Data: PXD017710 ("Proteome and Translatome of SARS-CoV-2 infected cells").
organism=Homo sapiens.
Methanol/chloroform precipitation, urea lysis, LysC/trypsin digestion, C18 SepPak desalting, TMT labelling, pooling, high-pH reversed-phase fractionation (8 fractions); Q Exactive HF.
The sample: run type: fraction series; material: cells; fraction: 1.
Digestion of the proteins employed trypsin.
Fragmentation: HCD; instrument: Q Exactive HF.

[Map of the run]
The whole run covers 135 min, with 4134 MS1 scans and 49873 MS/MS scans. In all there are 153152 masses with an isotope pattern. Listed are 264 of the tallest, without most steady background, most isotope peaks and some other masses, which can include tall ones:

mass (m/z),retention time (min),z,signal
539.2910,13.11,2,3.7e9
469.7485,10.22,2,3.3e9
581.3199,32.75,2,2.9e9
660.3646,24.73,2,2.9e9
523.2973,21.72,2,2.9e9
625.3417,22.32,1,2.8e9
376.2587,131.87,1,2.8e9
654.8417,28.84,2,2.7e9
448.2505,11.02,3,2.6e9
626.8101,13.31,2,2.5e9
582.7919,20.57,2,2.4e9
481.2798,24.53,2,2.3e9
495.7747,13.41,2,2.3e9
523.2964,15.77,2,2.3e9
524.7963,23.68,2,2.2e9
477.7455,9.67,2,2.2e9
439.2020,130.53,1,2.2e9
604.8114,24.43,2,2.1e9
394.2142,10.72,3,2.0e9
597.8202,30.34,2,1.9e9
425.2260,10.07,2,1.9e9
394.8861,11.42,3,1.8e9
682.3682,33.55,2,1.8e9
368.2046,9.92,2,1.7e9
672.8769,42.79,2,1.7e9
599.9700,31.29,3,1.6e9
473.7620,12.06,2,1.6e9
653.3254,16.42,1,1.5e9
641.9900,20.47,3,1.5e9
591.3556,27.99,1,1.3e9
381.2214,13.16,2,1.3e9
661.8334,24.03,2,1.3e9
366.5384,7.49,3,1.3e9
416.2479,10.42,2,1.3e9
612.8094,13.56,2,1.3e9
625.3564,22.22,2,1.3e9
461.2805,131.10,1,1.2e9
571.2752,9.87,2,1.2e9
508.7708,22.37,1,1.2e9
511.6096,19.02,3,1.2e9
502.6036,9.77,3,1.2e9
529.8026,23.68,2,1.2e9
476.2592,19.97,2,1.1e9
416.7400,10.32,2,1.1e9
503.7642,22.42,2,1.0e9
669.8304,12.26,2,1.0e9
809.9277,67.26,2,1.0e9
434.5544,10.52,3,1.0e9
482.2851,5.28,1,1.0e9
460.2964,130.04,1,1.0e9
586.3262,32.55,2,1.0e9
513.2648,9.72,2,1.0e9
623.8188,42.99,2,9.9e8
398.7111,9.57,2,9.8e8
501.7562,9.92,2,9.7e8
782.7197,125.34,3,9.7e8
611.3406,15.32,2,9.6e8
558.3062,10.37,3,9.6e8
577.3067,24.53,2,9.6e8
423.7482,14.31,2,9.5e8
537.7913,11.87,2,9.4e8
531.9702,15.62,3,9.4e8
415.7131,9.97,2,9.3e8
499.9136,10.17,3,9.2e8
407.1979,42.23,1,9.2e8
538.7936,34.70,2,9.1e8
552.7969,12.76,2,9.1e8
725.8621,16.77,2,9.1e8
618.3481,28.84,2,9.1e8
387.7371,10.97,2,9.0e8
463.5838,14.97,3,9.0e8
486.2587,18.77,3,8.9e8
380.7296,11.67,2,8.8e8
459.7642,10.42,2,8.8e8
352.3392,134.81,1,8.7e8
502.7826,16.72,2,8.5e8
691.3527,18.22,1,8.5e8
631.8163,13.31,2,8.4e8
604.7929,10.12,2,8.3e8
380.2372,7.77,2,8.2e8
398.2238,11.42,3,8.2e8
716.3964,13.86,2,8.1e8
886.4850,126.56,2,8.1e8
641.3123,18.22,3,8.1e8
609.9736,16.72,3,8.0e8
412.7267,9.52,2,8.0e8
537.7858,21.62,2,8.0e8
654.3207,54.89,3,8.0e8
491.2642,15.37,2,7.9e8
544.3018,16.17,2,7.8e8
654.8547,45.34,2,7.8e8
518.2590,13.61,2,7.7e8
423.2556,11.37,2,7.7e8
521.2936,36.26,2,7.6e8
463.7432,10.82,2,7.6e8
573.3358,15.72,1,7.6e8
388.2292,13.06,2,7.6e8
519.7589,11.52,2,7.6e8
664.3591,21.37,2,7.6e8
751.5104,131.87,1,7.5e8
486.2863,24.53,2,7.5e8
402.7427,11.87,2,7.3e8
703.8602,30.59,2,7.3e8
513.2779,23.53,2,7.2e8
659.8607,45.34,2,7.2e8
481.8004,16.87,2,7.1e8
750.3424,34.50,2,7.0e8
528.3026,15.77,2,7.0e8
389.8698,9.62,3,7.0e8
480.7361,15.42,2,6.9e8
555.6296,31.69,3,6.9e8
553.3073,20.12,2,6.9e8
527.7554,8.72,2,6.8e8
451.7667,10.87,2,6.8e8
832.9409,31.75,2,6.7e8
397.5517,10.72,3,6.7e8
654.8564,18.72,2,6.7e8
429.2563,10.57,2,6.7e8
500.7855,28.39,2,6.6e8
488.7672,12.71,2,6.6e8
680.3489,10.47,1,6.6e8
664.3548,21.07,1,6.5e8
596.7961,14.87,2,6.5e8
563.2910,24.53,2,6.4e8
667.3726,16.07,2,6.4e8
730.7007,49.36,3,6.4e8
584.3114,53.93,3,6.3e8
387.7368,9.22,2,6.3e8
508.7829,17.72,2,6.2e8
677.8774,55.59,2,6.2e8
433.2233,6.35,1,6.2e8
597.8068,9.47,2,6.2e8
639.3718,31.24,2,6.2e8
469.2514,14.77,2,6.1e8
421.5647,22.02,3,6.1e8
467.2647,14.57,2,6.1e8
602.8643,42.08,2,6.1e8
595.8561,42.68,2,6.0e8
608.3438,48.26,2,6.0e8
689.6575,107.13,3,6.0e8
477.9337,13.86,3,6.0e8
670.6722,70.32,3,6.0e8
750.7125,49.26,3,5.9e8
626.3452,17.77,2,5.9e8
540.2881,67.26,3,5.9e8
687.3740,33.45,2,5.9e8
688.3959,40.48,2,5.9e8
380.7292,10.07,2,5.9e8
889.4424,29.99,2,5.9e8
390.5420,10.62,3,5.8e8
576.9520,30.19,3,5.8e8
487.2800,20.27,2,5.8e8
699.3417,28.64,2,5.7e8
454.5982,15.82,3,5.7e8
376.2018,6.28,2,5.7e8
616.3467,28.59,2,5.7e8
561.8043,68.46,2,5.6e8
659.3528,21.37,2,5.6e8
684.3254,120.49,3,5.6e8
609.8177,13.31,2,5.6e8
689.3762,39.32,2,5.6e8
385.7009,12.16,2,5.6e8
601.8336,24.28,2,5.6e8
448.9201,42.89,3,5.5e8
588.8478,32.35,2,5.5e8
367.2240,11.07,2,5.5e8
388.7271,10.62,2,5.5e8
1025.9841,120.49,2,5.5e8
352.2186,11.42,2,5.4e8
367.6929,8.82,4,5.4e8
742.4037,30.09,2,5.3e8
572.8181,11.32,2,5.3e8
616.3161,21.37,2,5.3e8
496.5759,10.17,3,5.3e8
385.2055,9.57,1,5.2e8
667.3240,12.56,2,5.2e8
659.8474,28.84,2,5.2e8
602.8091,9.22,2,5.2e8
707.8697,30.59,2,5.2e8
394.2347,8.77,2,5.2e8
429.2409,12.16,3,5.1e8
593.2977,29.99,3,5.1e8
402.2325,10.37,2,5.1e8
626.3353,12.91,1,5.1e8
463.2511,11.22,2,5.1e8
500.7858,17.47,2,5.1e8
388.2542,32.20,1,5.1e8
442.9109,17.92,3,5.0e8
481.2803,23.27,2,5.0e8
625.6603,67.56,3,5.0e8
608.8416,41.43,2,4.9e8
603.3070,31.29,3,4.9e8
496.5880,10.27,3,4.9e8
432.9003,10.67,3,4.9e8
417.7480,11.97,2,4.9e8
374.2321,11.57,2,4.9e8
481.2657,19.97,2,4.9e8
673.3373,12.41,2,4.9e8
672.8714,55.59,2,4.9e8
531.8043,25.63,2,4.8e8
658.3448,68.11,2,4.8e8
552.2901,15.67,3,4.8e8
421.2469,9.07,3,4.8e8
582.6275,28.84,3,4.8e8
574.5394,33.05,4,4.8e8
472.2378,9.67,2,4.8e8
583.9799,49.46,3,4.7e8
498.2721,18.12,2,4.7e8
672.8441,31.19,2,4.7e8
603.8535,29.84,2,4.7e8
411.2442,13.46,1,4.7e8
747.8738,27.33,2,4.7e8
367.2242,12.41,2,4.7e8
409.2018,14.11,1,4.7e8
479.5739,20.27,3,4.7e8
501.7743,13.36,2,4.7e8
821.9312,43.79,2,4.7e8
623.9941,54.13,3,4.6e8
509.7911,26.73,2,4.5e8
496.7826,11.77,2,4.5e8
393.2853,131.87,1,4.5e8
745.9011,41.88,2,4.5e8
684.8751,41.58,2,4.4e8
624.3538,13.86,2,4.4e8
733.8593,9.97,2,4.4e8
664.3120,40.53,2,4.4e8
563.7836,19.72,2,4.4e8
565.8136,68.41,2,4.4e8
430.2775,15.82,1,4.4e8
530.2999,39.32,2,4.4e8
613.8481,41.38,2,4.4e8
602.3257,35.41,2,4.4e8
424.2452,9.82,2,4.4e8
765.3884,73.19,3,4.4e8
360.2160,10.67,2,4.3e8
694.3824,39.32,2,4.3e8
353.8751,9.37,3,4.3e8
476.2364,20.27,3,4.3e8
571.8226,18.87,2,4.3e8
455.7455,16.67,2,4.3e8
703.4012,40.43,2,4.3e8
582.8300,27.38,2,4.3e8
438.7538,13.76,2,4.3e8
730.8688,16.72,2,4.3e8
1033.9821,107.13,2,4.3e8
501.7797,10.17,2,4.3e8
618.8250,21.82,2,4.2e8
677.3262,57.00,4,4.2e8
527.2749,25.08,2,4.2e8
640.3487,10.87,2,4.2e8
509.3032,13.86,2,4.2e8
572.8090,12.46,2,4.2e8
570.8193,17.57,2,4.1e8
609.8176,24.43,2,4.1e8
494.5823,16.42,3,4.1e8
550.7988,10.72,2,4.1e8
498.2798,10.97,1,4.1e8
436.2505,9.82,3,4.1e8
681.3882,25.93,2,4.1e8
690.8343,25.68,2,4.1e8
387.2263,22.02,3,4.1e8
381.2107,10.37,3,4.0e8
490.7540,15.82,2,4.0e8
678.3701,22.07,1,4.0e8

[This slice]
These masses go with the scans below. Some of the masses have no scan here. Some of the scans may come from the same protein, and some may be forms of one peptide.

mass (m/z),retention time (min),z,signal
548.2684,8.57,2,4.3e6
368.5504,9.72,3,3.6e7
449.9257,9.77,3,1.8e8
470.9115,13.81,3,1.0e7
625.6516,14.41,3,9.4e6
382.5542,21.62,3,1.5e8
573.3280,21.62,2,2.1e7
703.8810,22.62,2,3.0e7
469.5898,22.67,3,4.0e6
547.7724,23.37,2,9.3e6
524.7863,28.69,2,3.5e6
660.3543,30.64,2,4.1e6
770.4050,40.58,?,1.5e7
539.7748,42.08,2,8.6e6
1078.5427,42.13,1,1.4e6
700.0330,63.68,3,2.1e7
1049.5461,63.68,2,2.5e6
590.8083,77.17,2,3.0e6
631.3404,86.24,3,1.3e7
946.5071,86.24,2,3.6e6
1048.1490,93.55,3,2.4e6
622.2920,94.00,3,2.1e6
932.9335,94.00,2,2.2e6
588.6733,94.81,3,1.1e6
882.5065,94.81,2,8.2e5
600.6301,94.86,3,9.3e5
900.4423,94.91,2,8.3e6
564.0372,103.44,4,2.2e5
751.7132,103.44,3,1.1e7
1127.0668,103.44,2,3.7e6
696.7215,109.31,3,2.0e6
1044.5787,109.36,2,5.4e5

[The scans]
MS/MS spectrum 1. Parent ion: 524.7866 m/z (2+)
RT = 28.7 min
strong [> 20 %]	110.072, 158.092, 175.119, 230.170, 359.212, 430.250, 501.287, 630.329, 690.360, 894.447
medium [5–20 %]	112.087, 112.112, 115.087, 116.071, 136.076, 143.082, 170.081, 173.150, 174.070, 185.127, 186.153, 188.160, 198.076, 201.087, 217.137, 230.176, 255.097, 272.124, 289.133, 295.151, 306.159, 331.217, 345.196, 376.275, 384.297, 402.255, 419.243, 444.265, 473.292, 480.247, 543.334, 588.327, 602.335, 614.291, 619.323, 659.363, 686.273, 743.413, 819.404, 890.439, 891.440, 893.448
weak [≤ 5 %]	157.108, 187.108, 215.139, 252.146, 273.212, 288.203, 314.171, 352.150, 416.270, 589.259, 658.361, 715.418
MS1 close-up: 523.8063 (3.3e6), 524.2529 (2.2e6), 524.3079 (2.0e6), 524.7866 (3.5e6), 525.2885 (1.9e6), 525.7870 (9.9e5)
Assignment: [+229.1629]-EAAEIMR, confident
Ion assignments: 175.119 y1 | 306.159 y2 | 419.243 y3 | 619.323 y5 | 690.360 y6 | 359.212 b1 | 430.250 b2 | 501.287 b3 | 630.329 b4 | 743.413 b5 | 157.108 y1-H2O | 158.092 y1-NH3 | 289.133 y2-NH3 | 331.217 a1 | 402.255 a2 | 473.292 a3 | 602.335 a4 | 715.418 a5 | 115.087 internal AA-CO | 143.082 internal AA | 201.087 internal AE | 272.124 internal AAE | 314.171 internal AEI | 112.087 immonium R-NH3 | 230.170 tag ion

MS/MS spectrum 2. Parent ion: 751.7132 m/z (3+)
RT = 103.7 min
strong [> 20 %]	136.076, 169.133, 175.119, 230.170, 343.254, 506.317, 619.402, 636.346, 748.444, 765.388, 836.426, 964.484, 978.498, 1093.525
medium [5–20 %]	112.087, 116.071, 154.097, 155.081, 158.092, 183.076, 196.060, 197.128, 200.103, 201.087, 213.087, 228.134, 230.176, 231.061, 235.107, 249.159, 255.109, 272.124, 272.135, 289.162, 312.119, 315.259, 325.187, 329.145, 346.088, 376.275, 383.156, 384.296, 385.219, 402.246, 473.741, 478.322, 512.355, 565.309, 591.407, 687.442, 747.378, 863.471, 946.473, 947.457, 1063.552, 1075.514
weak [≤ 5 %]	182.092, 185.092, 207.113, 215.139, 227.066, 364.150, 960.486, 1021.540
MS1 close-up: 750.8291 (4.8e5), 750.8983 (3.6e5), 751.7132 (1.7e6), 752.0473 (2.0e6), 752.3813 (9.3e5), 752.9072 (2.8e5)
Assignment: [+229.1629]-LYLEDDDPVQAEAYINR, confident
Ion assignments: 175.119 y1 | 289.162 y2 | 402.246 y3 | 565.309 y4 | 636.346 y5 | 765.388 y6 | 836.426 y7 | 964.484 y8 | 1063.552 y9 | 343.254 b1 | 506.317 b2 | 619.402 b3 | 748.444 b4 | 863.471 b5 | 978.498 b6 | 1093.525 b7 | 158.092 y1-NH3 | 272.135 y2-NH3 | 385.219 y3-NH3 | 747.378 y6-H2O | 946.473 y8-H2O | 947.457 y8-NH3 | 473.741 y8-H2O^2+ | 960.486 b6-H2O | 1075.514 b7-H2O | 315.259 a1 | 478.322 a2 | 591.407 a3 | 169.133 internal PV-CO | 183.076 internal AE-H2O | 185.092 internal DP-CO | 197.128 internal PV | 200.103 internal QA | 201.087 internal AE | 207.113 internal AY-CO | 213.087 internal DP | 228.134 internal VQ | 231.061 internal DD | 235.107 internal AY | 272.124 internal AEA | 325.187 internal PVQ | 329.145 internal QAE | 346.088 internal DDD | 364.150 internal EAY | 112.087 immonium R-NH3 | 136.076 immonium Y | 230.170 tag ion

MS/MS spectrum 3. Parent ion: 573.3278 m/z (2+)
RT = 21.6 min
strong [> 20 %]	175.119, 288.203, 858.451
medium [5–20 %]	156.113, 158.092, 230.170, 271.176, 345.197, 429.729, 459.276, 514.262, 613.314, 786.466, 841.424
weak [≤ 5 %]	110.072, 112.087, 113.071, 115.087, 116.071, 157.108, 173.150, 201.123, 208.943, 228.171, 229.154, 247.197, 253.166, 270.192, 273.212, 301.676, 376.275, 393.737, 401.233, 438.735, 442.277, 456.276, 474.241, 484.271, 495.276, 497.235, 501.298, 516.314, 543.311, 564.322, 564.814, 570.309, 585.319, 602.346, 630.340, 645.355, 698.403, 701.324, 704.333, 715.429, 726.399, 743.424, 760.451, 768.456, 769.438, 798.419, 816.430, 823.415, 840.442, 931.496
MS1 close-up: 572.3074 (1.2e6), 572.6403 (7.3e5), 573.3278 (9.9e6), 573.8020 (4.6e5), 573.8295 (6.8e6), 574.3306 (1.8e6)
Assignment: [+229.1629]-DRELDLR, confident
Ion assignments: 175.119 y1 | 288.203 y2 | 516.314 y4 | 645.355 y5 | 401.233 y6^2+ | 345.197 b1 | 501.298 b2 | 630.340 b3 | 743.424 b4 | 858.451 b5 | 429.729 b5^2+ | 157.108 y1-H2O | 158.092 y1-NH3 | 270.192 y2-H2O | 271.176 y2-NH3 | 484.271 b2-NH3 | 613.314 b3-NH3 | 726.399 b4-NH3 | 840.442 b5-H2O | 841.424 b5-NH3 | 602.346 a3 | 715.429 a4 | 564.322 prec-H2O^2+ | 564.814 prec-NH3^2+ | 514.262 internal RELD | 112.087 immonium R-NH3 | 230.170 tag ion

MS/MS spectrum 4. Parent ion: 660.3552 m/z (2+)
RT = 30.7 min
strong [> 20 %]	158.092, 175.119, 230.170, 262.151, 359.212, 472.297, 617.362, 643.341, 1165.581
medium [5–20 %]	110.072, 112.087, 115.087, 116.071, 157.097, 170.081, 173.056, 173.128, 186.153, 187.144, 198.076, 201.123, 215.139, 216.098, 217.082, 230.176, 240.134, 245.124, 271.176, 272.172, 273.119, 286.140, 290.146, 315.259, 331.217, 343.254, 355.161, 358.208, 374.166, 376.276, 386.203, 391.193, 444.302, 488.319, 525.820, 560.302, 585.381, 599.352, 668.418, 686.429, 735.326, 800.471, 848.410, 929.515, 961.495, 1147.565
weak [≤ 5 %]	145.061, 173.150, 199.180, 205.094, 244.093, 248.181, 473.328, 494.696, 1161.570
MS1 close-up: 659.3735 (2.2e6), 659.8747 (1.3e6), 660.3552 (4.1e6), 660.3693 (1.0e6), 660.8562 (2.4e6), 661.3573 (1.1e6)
Assignment: [+229.1629]-EILTNEESR, confident
Ion assignments: 175.119 y1 | 262.151 y2 | 391.193 y3 | 735.326 y6 | 848.410 y7 | 961.495 y8 | 359.212 b1 | 472.297 b2 | 585.381 b3 | 686.429 b4 | 800.471 b5 | 929.515 b6 | 158.092 y1-NH3 | 245.124 y2-NH3 | 374.166 y3-NH3 | 668.418 b4-H2O | 331.217 a1 | 444.302 a2 | 112.087 immonium R-NH3 | 230.170 tag ion

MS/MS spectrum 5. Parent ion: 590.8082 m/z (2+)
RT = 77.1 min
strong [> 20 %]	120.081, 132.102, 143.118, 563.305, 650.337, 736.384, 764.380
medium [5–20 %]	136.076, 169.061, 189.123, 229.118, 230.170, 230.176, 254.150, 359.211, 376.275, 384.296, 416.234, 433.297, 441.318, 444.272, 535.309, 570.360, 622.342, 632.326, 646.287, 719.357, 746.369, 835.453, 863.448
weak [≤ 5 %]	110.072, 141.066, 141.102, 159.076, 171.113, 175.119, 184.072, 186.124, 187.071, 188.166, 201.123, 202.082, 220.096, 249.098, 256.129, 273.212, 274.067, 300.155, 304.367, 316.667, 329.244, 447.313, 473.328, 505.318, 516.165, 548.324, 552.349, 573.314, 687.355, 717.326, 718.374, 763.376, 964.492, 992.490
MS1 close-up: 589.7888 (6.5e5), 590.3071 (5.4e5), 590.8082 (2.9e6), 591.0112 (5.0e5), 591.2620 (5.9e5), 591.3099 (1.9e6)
Assignment: [+229.1629]-EGFSNVEGI, confident
Ion assignments: 132.102 y1 | 189.123 y2 | 359.211 b1 | 416.234 b2 | 563.305 b3 | 650.337 b4 | 764.380 b5 | 863.448 b6 | 992.490 b7 | 171.113 y2-H2O | 300.155 y3-H2O | 632.326 b4-H2O | 746.369 b5-H2O | 535.309 a3 | 622.342 a4 | 736.384 a5 | 835.453 a6 | 964.492 a7 | 159.076 internal EG-CO | 169.061 internal EG-H2O | 184.072 internal SN-H2O | 187.071 internal EG | 201.123 internal VE-CO | 202.082 internal SN | 229.118 internal VE | 120.081 immonium F | 230.170 tag ion

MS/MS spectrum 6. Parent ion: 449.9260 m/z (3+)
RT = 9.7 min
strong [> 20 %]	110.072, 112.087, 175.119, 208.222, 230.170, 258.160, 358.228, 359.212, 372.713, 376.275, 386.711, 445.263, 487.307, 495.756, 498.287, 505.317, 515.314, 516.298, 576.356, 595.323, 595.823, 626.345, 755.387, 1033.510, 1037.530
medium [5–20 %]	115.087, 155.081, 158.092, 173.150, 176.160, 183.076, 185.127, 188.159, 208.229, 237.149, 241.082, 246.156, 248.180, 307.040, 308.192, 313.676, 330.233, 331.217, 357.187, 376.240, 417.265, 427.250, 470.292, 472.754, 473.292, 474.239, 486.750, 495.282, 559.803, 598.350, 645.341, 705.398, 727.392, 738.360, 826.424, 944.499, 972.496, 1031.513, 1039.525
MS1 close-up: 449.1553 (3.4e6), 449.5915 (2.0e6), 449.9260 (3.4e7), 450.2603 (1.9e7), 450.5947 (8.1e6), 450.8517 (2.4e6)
Assignment: [+229.1629]-ERQEAEK[+229.1629], confident
Ion assignments: 376.275 y1 | 505.317 y2 | 576.356 y3 | 705.398 y4 | 495.282 y6^2+ | 359.212 b1 | 515.314 b2 | 258.160 b2^2+ | 386.711 b4^2+ | 972.496 b6 | 486.750 b6^2+ | 487.307 y2-H2O | 498.287 b2-NH3 | 626.345 b3-NH3 | 313.676 b3-NH3^2+ | 755.387 b4-NH3 | 826.424 b5-NH3 | 331.217 a1 | 944.499 a6 | 112.087 immonium R-NH3 | 230.170 tag ion

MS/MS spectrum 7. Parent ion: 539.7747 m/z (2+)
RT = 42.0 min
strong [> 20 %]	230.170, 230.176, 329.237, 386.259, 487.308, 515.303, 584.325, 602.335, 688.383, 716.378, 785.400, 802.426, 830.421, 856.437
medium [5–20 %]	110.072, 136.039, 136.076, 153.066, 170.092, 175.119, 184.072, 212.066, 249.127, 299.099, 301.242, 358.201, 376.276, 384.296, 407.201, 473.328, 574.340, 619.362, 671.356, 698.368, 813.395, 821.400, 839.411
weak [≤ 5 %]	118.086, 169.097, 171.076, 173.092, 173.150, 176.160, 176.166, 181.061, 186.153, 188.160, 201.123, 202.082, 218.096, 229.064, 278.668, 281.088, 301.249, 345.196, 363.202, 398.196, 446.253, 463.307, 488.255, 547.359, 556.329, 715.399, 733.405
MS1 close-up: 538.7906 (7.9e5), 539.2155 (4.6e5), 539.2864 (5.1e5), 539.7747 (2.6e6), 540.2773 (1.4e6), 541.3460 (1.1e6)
Assignment: [+229.1629]-VGESNNMV, confident
Ion assignments: 118.086 y1 | 249.127 y2 | 329.237 b1 | 386.259 b2 | 515.303 b3 | 602.335 b4 | 716.378 b5 | 830.421 b6 | 584.325 b4-H2O | 698.368 b5-H2O | 813.395 b6-NH3 | 301.242 a1 | 487.308 a3 | 574.340 a4 | 688.383 a5 | 802.426 a6 | 184.072 internal SN-H2O | 202.082 internal SN | 230.170 tag ion

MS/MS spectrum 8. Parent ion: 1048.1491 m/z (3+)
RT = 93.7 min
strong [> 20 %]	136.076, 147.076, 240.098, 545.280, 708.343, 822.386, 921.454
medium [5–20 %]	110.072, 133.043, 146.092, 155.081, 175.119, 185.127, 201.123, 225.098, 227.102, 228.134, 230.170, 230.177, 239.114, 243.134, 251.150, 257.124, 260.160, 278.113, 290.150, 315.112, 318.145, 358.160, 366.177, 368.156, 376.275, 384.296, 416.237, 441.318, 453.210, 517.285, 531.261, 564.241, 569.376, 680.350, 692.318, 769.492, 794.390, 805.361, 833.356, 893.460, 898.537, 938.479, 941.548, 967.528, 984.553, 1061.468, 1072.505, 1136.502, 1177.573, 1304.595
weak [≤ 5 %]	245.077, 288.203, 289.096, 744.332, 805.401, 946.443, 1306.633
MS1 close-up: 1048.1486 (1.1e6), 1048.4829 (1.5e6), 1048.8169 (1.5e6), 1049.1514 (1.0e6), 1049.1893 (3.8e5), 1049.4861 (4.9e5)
Assignment: [+229.1629]-EGEYNVQQQC[+57.0215]PGYYQSHLDLEDLQ, fairly confident
Ion assignments: 147.076 y1 | 260.160 y2 | 416.237 b2 | 545.280 b3 | 708.343 b4 | 822.386 b5 | 921.454 b6 | 1177.573 b8 | 243.134 y2-NH3 | 358.160 y3-NH3 | 805.361 b5-NH3 | 517.285 a3 | 680.350 a4 | 794.390 a5 | 893.460 a6 | 155.081 internal PG | 225.098 internal SH | 228.134 internal VQ | 245.077 internal ED | 251.150 internal HL | 257.124 internal QQ | 278.113 internal YN | 289.096 internal QC[+57.0215] | 315.112 internal C[+57.0215]PG | 318.145 internal PGY | 366.177 internal HLD | 453.210 internal SHLD | 110.072 immonium H | 133.043 immonium C(cam) | 136.076 immonium Y | 230.170 tag ion

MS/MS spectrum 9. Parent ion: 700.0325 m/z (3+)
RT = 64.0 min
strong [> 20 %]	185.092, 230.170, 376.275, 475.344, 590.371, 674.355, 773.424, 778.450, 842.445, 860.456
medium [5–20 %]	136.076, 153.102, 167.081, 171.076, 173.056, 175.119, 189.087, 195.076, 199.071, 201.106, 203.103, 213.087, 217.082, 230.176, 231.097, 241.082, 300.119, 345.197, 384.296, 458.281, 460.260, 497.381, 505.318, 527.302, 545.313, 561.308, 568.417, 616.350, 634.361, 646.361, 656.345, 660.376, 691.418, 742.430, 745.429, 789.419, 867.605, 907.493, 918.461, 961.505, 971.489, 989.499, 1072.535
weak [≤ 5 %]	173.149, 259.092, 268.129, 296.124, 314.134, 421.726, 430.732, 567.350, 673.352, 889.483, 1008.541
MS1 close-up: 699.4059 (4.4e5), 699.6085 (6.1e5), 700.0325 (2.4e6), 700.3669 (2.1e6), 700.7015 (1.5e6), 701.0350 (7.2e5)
Assignment: [+229.1629]-DLSEVSETTESTDVK[+229.1629], confident
Ion assignments: 376.275 y1 | 475.344 y2 | 590.371 y3 | 691.418 y4 | 778.450 y5 | 907.493 y6 | 1008.541 y7 | 345.197 b1 | 458.281 b2 | 545.313 b3 | 674.355 b4 | 773.424 b5 | 860.456 b6 | 989.499 b7 | 889.483 y6-H2O | 527.302 b3-H2O | 656.345 b4-H2O | 842.445 b6-H2O | 971.489 b7-H2O | 1072.535 b8-H2O | 646.361 a4 | 745.429 a5 | 961.505 a7 | 171.076 internal ST-H2O | 185.092 internal TT-H2O | 189.087 internal ST | 199.071 internal SE-H2O | 203.103 internal TT | 213.087 internal ET-H2O | 217.082 internal SE | 231.097 internal ET | 230.170 tag ion
Likely also present: [+229.1629]-TETVEEPMEEEEAAK[+229.1629]EEK[+229.1629]/4 at m/z 699.61, with 460.260 b2 | 505.318 y2 | 561.308 b3 | 634.361 y3 | 660.376 b4 | 789.419 b5 | 918.461 b6

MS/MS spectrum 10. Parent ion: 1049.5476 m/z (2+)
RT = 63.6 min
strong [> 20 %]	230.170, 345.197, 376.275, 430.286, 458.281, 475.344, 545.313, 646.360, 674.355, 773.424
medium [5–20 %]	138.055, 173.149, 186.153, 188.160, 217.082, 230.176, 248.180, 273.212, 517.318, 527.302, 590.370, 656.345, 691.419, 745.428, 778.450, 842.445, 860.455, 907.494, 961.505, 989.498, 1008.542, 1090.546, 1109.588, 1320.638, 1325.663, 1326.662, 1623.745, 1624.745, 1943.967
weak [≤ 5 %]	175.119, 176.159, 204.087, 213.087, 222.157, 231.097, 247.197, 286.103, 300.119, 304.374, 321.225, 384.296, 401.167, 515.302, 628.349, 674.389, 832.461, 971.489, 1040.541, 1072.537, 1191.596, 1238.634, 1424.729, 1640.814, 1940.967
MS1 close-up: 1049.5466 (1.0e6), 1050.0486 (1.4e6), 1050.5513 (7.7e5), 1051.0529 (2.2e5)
Same neutral mass as scan 9, in a different charge state and at about the same time. Shared peaks include scan 9's b7, y1, y2, y3, y4, y5, y6 and y7.
Assignment: [+229.1629]-DLSEVSETTESTDVK[+229.1629], confident
Ion assignments: 376.275 y1 | 475.344 y2 | 590.370 y3 | 691.419 y4 | 778.450 y5 | 907.494 y6 | 1008.542 y7 | 1109.588 y8 | 1238.634 y9 | 1325.663 y10 | 1424.729 y11 | 1640.814 y13 | 345.197 b1 | 458.281 b2 | 545.313 b3 | 674.355 b4 | 773.424 b5 | 860.455 b6 | 989.498 b7 | 1090.546 b8 | 1191.596 b9 | 1320.638 b10 | 1623.745 b13 | 674.389 y4-NH3 | 527.302 b3-H2O | 656.345 b4-H2O | 842.445 b6-H2O | 971.489 b7-H2O | 1072.537 b8-H2O | 430.286 a2 | 517.318 a3 | 646.360 a4 | 745.428 a5 | 832.461 a6 | 961.505 a7 | 1040.541 prec-H2O^2+ | 213.087 internal ET-H2O | 217.082 internal SE | 231.097 internal ET | 230.170 tag ion | 1326.662 y10 isotope | 1624.745 b13 isotope

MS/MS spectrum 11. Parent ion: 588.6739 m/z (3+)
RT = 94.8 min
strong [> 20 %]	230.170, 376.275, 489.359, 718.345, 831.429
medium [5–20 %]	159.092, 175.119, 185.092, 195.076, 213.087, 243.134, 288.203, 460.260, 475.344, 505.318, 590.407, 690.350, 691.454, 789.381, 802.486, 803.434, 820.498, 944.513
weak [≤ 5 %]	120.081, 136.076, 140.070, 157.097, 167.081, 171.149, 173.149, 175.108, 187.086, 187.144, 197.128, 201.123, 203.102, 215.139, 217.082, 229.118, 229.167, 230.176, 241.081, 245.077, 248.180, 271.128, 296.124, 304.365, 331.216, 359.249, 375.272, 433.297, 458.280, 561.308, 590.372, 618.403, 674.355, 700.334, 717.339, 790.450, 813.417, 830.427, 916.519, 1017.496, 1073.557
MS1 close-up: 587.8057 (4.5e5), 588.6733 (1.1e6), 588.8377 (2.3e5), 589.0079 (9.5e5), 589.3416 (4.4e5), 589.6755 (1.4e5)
Assignment: [+229.1629]-TEEELLETTLK[+229.1629], confident
Ion assignments: 376.275 y1 | 489.359 y2 | 590.407 y3 | 691.454 y4 | 820.498 y5 | 331.216 b1 | 460.260 b2 | 718.345 b4 | 831.429 b5 | 944.513 b6 | 1073.557 b7 | 359.249 y1-NH3 | 802.486 y5-H2O | 700.334 b4-H2O | 813.417 b5-H2O | 561.308 a3 | 690.350 a4 | 803.434 a5 | 916.519 a6 | 175.108 internal TT-CO | 185.092 internal TT-H2O | 187.144 internal TL-CO | 197.128 internal TL-H2O | 203.102 internal TT | 215.139 internal TL | 243.134 internal EL | 230.170 tag ion

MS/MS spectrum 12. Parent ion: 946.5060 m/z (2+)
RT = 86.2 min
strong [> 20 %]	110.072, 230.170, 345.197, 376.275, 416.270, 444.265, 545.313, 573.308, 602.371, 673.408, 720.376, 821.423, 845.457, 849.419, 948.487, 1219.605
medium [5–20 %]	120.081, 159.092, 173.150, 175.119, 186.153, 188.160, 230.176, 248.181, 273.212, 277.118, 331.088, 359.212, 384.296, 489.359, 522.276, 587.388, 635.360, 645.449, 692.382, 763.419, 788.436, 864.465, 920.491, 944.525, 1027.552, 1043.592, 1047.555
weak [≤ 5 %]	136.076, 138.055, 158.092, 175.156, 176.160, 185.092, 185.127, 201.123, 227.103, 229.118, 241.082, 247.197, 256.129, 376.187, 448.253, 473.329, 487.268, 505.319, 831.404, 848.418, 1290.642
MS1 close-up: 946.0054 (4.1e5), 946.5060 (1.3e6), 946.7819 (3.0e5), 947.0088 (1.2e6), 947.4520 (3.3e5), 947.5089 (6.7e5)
Assignment: [+229.1629]-DVEFEVVGDAPEK[+229.1629], confident
Ion assignments: 376.275 y1 | 505.319 y2 | 602.371 y3 | 673.408 y4 | 788.436 y5 | 845.457 y6 | 944.525 y7 | 1043.592 y8 | 345.197 b1 | 444.265 b2 | 573.308 b3 | 720.376 b4 | 849.419 b5 | 948.487 b6 | 1047.555 b7 | 1219.605 b9 | 1290.642 b10 | 831.404 b5-H2O | 416.270 a2 | 545.313 a3 | 692.382 a4 | 821.423 a5 | 920.491 a6 | 201.123 internal VE-CO | 227.103 internal PE | 229.118 internal VE | 277.118 internal EF | 376.187 internal VEF | 120.081 immonium F | 230.170 tag ion

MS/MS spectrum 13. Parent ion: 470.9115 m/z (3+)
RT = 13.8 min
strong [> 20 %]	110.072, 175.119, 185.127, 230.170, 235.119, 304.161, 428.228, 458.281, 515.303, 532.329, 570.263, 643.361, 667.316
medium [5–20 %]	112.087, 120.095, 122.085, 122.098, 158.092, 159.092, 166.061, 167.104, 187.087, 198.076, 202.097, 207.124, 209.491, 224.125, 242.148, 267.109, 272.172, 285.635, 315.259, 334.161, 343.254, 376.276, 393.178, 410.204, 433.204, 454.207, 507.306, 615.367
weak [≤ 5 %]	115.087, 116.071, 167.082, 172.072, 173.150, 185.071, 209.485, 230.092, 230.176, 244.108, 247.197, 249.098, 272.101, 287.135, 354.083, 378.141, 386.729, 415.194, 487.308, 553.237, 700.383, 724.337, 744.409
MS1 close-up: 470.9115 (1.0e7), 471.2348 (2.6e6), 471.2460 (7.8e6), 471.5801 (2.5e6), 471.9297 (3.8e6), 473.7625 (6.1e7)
Assignment: [+229.1629]-LDGQTPHEER, confident
Ion assignments: 175.119 y1 | 304.161 y2 | 433.204 y3 | 570.263 y4 | 285.635 y4^2+ | 667.316 y5 | 334.161 y5^2+ | 343.254 b1 | 458.281 b2 | 515.303 b3 | 643.361 b4 | 744.409 b5 | 158.092 y1-NH3 | 287.135 y2-NH3 | 415.194 y3-H2O | 553.237 y4-NH3 | 315.259 a1 | 487.308 a3 | 615.367 a4 | 110.072 immonium H | 112.087 immonium R-NH3 | 230.170 tag ion

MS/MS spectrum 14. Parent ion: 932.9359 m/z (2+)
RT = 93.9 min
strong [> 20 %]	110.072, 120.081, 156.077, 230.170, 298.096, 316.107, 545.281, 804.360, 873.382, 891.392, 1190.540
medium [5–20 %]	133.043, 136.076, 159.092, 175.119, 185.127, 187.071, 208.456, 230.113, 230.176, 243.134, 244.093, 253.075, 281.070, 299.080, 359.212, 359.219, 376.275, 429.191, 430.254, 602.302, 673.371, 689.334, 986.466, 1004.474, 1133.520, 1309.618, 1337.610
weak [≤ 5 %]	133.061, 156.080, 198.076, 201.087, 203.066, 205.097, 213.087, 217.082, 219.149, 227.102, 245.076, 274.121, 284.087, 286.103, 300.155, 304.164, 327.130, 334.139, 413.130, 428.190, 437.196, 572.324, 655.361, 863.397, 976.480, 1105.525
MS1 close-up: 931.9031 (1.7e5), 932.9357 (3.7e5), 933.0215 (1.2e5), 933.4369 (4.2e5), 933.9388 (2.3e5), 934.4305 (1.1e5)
Assignment: [+229.1629]-EADGSDSLEGFVLC[+57.0215]H, confident
Ion assignments: 156.077 y1 | 316.107 y2 | 429.191 y3 | 359.212 b1 | 430.254 b2 | 545.281 b3 | 602.302 b4 | 689.334 b5 | 804.360 b6 | 891.392 b7 | 1004.474 b8 | 1133.520 b9 | 1190.540 b10 | 1337.610 b11 | 298.096 y2-H2O | 873.382 b7-H2O | 986.466 b8-H2O | 863.397 a7 | 976.480 a8 | 1105.525 a9 | 1309.618 a11 | 187.071 internal AD | 203.066 internal SD | 205.097 internal GF | 243.134 internal LE | 244.093 internal ADG | 274.121 internal LC[+57.0215] | 300.155 internal LEG | 304.164 internal GFV | 334.139 internal EGF | 110.072 immonium H | 120.081 immonium F | 133.043 immonium C(cam) | 230.170 tag ion

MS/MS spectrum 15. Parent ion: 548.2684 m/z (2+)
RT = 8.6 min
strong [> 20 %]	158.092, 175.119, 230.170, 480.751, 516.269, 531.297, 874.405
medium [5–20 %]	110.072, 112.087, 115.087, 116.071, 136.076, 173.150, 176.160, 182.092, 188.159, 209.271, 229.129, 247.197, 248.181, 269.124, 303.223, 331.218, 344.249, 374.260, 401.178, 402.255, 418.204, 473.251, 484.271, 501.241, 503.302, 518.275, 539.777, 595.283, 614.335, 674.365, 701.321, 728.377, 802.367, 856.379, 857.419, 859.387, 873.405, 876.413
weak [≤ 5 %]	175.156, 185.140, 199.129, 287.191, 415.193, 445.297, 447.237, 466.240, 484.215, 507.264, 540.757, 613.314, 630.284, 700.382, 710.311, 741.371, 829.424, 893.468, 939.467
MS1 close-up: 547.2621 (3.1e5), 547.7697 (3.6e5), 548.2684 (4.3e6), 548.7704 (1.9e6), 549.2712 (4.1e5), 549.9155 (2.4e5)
Assignment: [+229.1629]-TAEM[+15.9949]NER, fairly confident
Ion assignments: 175.119 y1 | 418.204 y3 | 331.218 b1 | 402.255 b2 | 531.297 b3 | 158.092 y1-NH3 | 401.178 y3-NH3 | 501.241 y4-CH4SO | 630.284 y5-CH4SO | 701.321 y6-CH4SO | 614.335 b4-CH4SO | 728.377 b5-CH4SO | 857.419 b6-CH4SO | 303.223 a1 | 374.260 a2 | 503.302 a3 | 516.269 prec-CH4SO^2+ | 112.087 immonium R-NH3 | 230.170 tag ion

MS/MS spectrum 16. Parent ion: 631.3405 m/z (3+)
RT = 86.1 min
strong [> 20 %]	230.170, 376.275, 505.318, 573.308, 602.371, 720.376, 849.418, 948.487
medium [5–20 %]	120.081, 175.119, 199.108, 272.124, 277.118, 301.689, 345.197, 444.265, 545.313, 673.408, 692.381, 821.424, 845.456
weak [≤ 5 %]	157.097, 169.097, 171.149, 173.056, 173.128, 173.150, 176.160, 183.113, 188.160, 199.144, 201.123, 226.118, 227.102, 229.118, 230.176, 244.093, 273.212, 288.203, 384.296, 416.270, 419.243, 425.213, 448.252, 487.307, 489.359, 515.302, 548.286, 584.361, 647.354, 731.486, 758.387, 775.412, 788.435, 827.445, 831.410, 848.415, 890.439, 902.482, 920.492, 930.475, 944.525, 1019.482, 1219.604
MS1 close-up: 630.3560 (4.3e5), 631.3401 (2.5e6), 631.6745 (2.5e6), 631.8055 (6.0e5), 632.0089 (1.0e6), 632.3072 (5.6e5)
The same neutral mass as scan 12, at another charge and at about the same time. Shared peaks include that scan's b9, y1, y2, y3, y4, y5, y6 and y7.
Assignment: [+229.1629]-DVEFEVVGDAPEK[+229.1629], confident
Ion assignments: 376.275 y1 | 505.318 y2 | 602.371 y3 | 301.689 y3^2+ | 673.408 y4 | 788.435 y5 | 845.456 y6 | 944.525 y7 | 345.197 b1 | 444.265 b2 | 573.308 b3 | 720.376 b4 | 849.418 b5 | 948.487 b6 | 1219.604 b9 | 487.307 y2-H2O | 584.361 y3-H2O | 827.445 y6-H2O | 831.410 b5-H2O | 930.475 b6-H2O | 416.270 a2 | 545.313 a3 | 692.381 a4 | 821.424 a5 | 920.492 a6 | 157.097 internal VG | 169.097 internal AP | 171.149 internal VV-CO | 173.056 internal GD | 199.108 internal PE-CO | 199.144 internal VV | 201.123 internal VE-CO | 227.102 internal PE | 229.118 internal VE | 244.093 internal GDA | 272.124 internal VGD | 277.118 internal EF | 120.081 immonium F | 230.170 tag ion

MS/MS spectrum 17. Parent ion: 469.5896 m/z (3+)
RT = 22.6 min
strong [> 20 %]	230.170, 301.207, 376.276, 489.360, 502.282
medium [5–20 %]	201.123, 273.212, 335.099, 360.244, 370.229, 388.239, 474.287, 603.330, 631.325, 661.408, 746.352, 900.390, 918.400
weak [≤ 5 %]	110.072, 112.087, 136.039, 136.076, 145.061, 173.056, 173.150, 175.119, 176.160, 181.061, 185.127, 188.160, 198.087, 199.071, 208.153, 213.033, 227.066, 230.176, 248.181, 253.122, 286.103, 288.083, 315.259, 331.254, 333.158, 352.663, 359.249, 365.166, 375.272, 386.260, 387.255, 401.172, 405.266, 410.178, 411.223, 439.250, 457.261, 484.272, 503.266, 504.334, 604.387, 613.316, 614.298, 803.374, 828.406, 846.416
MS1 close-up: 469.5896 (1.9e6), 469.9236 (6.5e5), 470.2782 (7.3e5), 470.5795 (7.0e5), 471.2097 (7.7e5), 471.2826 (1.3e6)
Assignment: [+229.1629]-ASNEDGDIK[+229.1629], confident
Ion assignments: 376.276 y1 | 489.360 y2 | 604.387 y3 | 661.408 y4 | 301.207 b1 | 388.239 b2 | 502.282 b3 | 631.325 b4 | 746.352 b5 | 803.374 b6 | 918.400 b7 | 359.249 y1-NH3 | 370.229 b2-H2O | 484.272 b3-H2O | 613.316 b4-H2O | 614.298 b4-NH3 | 900.390 b7-H2O | 273.212 a1 | 360.244 a2 | 474.287 a3 | 603.330 a4 | 145.061 internal DG-CO | 173.056 internal DG | 288.083 internal DGD | 230.170 tag ion

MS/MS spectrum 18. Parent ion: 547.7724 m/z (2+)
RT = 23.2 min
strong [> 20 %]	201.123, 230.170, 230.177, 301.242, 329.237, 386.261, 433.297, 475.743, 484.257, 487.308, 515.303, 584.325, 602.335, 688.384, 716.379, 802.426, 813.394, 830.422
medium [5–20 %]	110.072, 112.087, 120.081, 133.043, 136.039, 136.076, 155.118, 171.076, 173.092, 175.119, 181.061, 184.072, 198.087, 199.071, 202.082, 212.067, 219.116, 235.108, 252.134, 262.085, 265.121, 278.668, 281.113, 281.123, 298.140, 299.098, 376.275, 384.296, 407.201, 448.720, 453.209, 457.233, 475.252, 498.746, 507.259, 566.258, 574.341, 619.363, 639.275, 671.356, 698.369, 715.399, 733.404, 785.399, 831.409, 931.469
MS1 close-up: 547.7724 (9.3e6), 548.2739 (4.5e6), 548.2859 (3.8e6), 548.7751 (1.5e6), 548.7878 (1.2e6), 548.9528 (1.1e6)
Compared with scan 7, the neutral mass is about 16.00 Da heavier. Recurring here: scan 7's b1, b2, b3, b4, b5 and b6. Moved by the same mass: scan 7's y2 to 265.121.
Assignment: [+229.1629]-VGESNNM[+15.9949]V, confident
Ion assignments: 265.121 y2 | 329.237 b1 | 386.261 b2 | 515.303 b3 | 602.335 b4 | 716.379 b5 | 830.422 b6 | 201.123 y2-CH4SO | 584.325 b4-H2O | 698.369 b5-H2O | 813.394 b6-NH3 | 301.242 a1 | 487.308 a3 | 574.341 a4 | 688.384 a5 | 802.426 a6 | 184.072 internal SN-H2O | 202.082 internal SN | 262.085 internal NM[+15.9949] | 230.170 tag ion

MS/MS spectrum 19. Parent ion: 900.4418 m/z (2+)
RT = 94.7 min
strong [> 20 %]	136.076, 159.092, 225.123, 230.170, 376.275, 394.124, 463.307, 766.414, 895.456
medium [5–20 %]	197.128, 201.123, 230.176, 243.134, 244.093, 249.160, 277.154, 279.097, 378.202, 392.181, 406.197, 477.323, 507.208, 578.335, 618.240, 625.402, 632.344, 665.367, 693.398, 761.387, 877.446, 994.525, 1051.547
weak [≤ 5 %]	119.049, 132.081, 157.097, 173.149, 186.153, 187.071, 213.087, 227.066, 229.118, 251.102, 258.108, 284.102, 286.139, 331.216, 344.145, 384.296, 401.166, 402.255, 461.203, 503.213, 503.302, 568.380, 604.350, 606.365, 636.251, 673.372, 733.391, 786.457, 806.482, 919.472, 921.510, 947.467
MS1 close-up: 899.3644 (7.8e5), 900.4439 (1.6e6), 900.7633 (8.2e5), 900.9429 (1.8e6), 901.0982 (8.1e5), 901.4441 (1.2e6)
Assignment: [+42.0106]-SLYDDLGVETSDSK[+229.1629], confident
Ion assignments: 376.275 y1 | 463.307 y2 | 578.335 y3 | 665.367 y4 | 766.414 y5 | 895.456 y6 | 994.525 y7 | 1051.547 y8 | 243.134 b2 | 406.197 b3 | 636.251 b5 | 877.446 y6-H2O | 225.123 b2-H2O | 503.213 b4-H2O | 618.240 b5-H2O | 378.202 a3 | 157.097 internal GV | 201.123 internal DL-CO | 229.118 internal DL | 249.160 internal LY-CO | 251.102 internal YD-CO | 277.154 internal LY | 279.097 internal YD | 286.139 internal DLG | 344.145 internal DDL | 392.181 internal LYD | 394.124 internal YDD | 401.166 internal DDLG | 507.208 internal LYDD | 136.076 immonium Y | 230.170 tag ion

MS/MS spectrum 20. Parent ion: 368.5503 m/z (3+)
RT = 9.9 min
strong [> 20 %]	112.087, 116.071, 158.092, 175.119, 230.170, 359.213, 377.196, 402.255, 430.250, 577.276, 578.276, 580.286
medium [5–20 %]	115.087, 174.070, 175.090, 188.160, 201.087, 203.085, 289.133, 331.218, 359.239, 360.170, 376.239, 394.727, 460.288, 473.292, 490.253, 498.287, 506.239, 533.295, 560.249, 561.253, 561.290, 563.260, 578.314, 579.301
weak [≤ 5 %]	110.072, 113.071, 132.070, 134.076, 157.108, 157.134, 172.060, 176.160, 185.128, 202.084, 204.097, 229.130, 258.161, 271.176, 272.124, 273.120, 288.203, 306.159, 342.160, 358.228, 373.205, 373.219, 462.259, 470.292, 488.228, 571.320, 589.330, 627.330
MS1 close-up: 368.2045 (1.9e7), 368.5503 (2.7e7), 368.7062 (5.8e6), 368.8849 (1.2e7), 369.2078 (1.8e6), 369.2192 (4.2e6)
Assignment: [+229.1629]-ERETAIR, confident
Ion assignments: 175.119 y1 | 288.203 y2 | 359.239 y3 | 460.288 y4 | 589.330 y5 | 373.219 y6^2+ | 359.213 b1 | 258.161 b2^2+ | 373.205 b4^2+ | 157.108 y1-H2O | 158.092 y1-NH3 | 271.176 y2-NH3 | 571.320 y5-H2O | 498.287 b2-NH3 | 627.330 b3-NH3 | 331.218 a1 | 112.087 immonium R-NH3 | 230.170 tag ion

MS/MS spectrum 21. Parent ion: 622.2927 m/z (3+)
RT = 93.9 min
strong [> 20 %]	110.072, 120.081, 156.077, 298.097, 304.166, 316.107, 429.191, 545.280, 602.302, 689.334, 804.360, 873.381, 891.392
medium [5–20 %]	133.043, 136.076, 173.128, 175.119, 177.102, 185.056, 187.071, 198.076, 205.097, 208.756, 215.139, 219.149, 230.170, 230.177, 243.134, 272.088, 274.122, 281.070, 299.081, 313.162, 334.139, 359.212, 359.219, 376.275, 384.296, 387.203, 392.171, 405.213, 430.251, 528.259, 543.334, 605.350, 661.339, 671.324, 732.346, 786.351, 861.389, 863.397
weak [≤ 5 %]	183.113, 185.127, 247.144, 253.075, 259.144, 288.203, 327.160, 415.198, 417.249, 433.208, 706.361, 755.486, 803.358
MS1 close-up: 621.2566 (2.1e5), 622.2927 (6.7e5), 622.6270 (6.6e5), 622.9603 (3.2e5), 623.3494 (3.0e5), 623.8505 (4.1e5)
The same neutral mass as scan 14, at another charge and at about the same time. Recurring here: that scan's b3, b4, b5, b6, b7, y1, y2 and y3.
Assignment: [+229.1629]-EADGSDSLEGFVLC[+57.0215]H, confident
Ion assignments: 156.077 y1 | 316.107 y2 | 429.191 y3 | 528.259 y4 | 732.346 y6 | 861.389 y7 | 359.212 b1 | 430.251 b2 | 545.280 b3 | 602.302 b4 | 689.334 b5 | 804.360 b6 | 891.392 b7 | 298.097 y2-H2O | 671.324 b5-H2O | 786.351 b6-H2O | 873.381 b7-H2O | 661.339 a5 | 863.397 a7 | 177.102 internal GF-CO | 187.071 internal AD | 205.097 internal GF | 215.139 internal LE-CO | 219.149 internal FV-CO | 243.134 internal LE | 247.144 internal FV | 274.122 internal LC[+57.0215] | 304.166 internal GFV | 334.139 internal EGF | 417.249 internal GFVL | 433.208 internal EGFV | 110.072 immonium H | 120.081 immonium F | 133.043 immonium C(cam) | 230.170 tag ion

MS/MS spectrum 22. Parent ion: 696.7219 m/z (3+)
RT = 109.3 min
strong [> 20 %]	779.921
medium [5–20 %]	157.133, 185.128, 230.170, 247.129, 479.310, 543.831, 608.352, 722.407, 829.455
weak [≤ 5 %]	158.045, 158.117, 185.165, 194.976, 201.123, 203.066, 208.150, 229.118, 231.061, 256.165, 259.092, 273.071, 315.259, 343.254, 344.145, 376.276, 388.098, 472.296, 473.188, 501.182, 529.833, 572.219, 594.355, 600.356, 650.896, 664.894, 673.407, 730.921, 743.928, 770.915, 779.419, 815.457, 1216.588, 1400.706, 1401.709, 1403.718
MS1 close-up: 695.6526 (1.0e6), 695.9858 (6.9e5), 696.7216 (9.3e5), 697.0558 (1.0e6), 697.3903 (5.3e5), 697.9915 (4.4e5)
Assignment: [+229.1629]-IEQK[+229.1629]EELDDVIALD, confident
Ion assignments: 247.129 y2 | 343.254 b1 | 472.296 b2 | 600.356 b3 | 479.310 b4^2+ | 543.831 b5^2+ | 608.352 b6^2+ | 664.894 b7^2+ | 722.407 b8^2+ | 779.921 b9^2+ | 829.455 b10^2+ | 229.118 y2-H2O | 770.915 b9-H2O^2+ | 315.259 a1 | 157.133 internal IA-CO | 185.128 internal IA | 203.066 internal DD-CO | 231.061 internal DD | 259.092 internal EE | 344.145 internal LDD | 473.188 internal ELDD | 230.170 tag ion

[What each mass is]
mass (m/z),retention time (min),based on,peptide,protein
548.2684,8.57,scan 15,[+229.1629]-TAEM[+15.9949]NER,SMARCA1
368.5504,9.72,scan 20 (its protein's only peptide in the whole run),[+229.1629]-ERETAIR,STX12 (rests on one peptide)
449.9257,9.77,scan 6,[+229.1629]-ERQEAEK[+229.1629],SNRPA1
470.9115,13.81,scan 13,[+229.1629]-LDGQTPHEER,SMARCA1
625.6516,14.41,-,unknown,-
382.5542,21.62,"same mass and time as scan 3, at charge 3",[+229.1629]-DRELDLR,SNRPA1
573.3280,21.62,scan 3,[+229.1629]-DRELDLR,SNRPA1
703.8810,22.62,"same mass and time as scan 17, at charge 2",[+229.1629]-ASNEDGDIK[+229.1629],UBA2
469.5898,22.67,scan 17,[+229.1629]-ASNEDGDIK[+229.1629],UBA2
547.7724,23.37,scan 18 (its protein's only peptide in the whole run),[+229.1629]-VGESNNM[+15.9949]V,GOLT1B (rests on one peptide)
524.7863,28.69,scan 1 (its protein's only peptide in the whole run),[+229.1629]-EAAEIMR,MAPKAPK3 (rests on one peptide)
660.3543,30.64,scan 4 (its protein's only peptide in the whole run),[+229.1629]-EILTNEESR,DNAJC12 (rests on one peptide)
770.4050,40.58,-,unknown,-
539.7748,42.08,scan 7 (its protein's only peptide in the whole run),[+229.1629]-VGESNNMV,GOLT1B (rests on one peptide)
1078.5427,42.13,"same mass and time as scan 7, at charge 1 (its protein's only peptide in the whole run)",[+229.1629]-VGESNNMV,GOLT1B (rests on one peptide)
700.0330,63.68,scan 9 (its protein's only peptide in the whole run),[+229.1629]-DLSEVSETTESTDVK[+229.1629],NAA10 (rests on one peptide)
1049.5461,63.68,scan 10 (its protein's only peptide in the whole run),[+229.1629]-DLSEVSETTESTDVK[+229.1629],NAA10 (rests on one peptide)
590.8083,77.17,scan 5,[+229.1629]-EGFSNVEGI,AFG2B
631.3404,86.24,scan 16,[+229.1629]-DVEFEVVGDAPEK[+229.1629],UBA2
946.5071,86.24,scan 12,[+229.1629]-DVEFEVVGDAPEK[+229.1629],UBA2
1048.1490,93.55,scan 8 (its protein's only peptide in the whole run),[+229.1629]-EGEYNVQQQC[+57.0215]PGYYQSHLDLEDLQ,MUC16 (rests on one peptide)
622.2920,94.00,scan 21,[+229.1629]-EADGSDSLEGFVLC[+57.0215]H,TUBG1 (or a close relative)
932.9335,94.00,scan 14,[+229.1629]-EADGSDSLEGFVLC[+57.0215]H,TUBG1 (or a close relative)
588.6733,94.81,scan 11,[+229.1629]-TEEELLETTLK[+229.1629],CES1
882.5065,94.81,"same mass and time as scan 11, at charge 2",[+229.1629]-TEEELLETTLK[+229.1629],CES1
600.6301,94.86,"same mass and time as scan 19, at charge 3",[+42.0106]-SLYDDLGVETSDSK[+229.1629],RBM17
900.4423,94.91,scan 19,[+42.0106]-SLYDDLGVETSDSK[+229.1629],RBM17
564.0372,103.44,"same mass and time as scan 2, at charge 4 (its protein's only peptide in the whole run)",[+229.1629]-LYLEDDDPVQAEAYINR,COPS4 (rests on one peptide)
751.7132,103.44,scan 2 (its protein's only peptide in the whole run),[+229.1629]-LYLEDDDPVQAEAYINR,COPS4 (rests on one peptide)
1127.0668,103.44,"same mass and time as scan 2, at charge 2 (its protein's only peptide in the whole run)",[+229.1629]-LYLEDDDPVQAEAYINR,COPS4 (rests on one peptide)
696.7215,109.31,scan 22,[+229.1629]-IEQK[+229.1629]EELDDVIALD,UBA2
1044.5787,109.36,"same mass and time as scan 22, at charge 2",[+229.1629]-IEQK[+229.1629]EELDDVIALD,UBA2

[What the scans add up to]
- Scans 3 and 6: 2 peptides of U2 small nuclear ribonucleoprotein A' (SNRPA1, P09661). These scans cover residues 21-27 and 154-160 of its 255 residues.
- Scans 12, 16, 17 and 22: 3 peptides of SUMO-activating enzyme subunit 2 (UBA2, Q9UBT2). These scans cover residues 228-236, 541-553 and 627-640 of its 640 residues.
- Scans 13 and 15: 2 peptides of SWI/SNF-related matrix-associated actin-dependent regulator of chromatin subfamily A member 1 (SMARCA1, P28370). These scans cover residues 532-541 and 688-694 of its 1042 residues.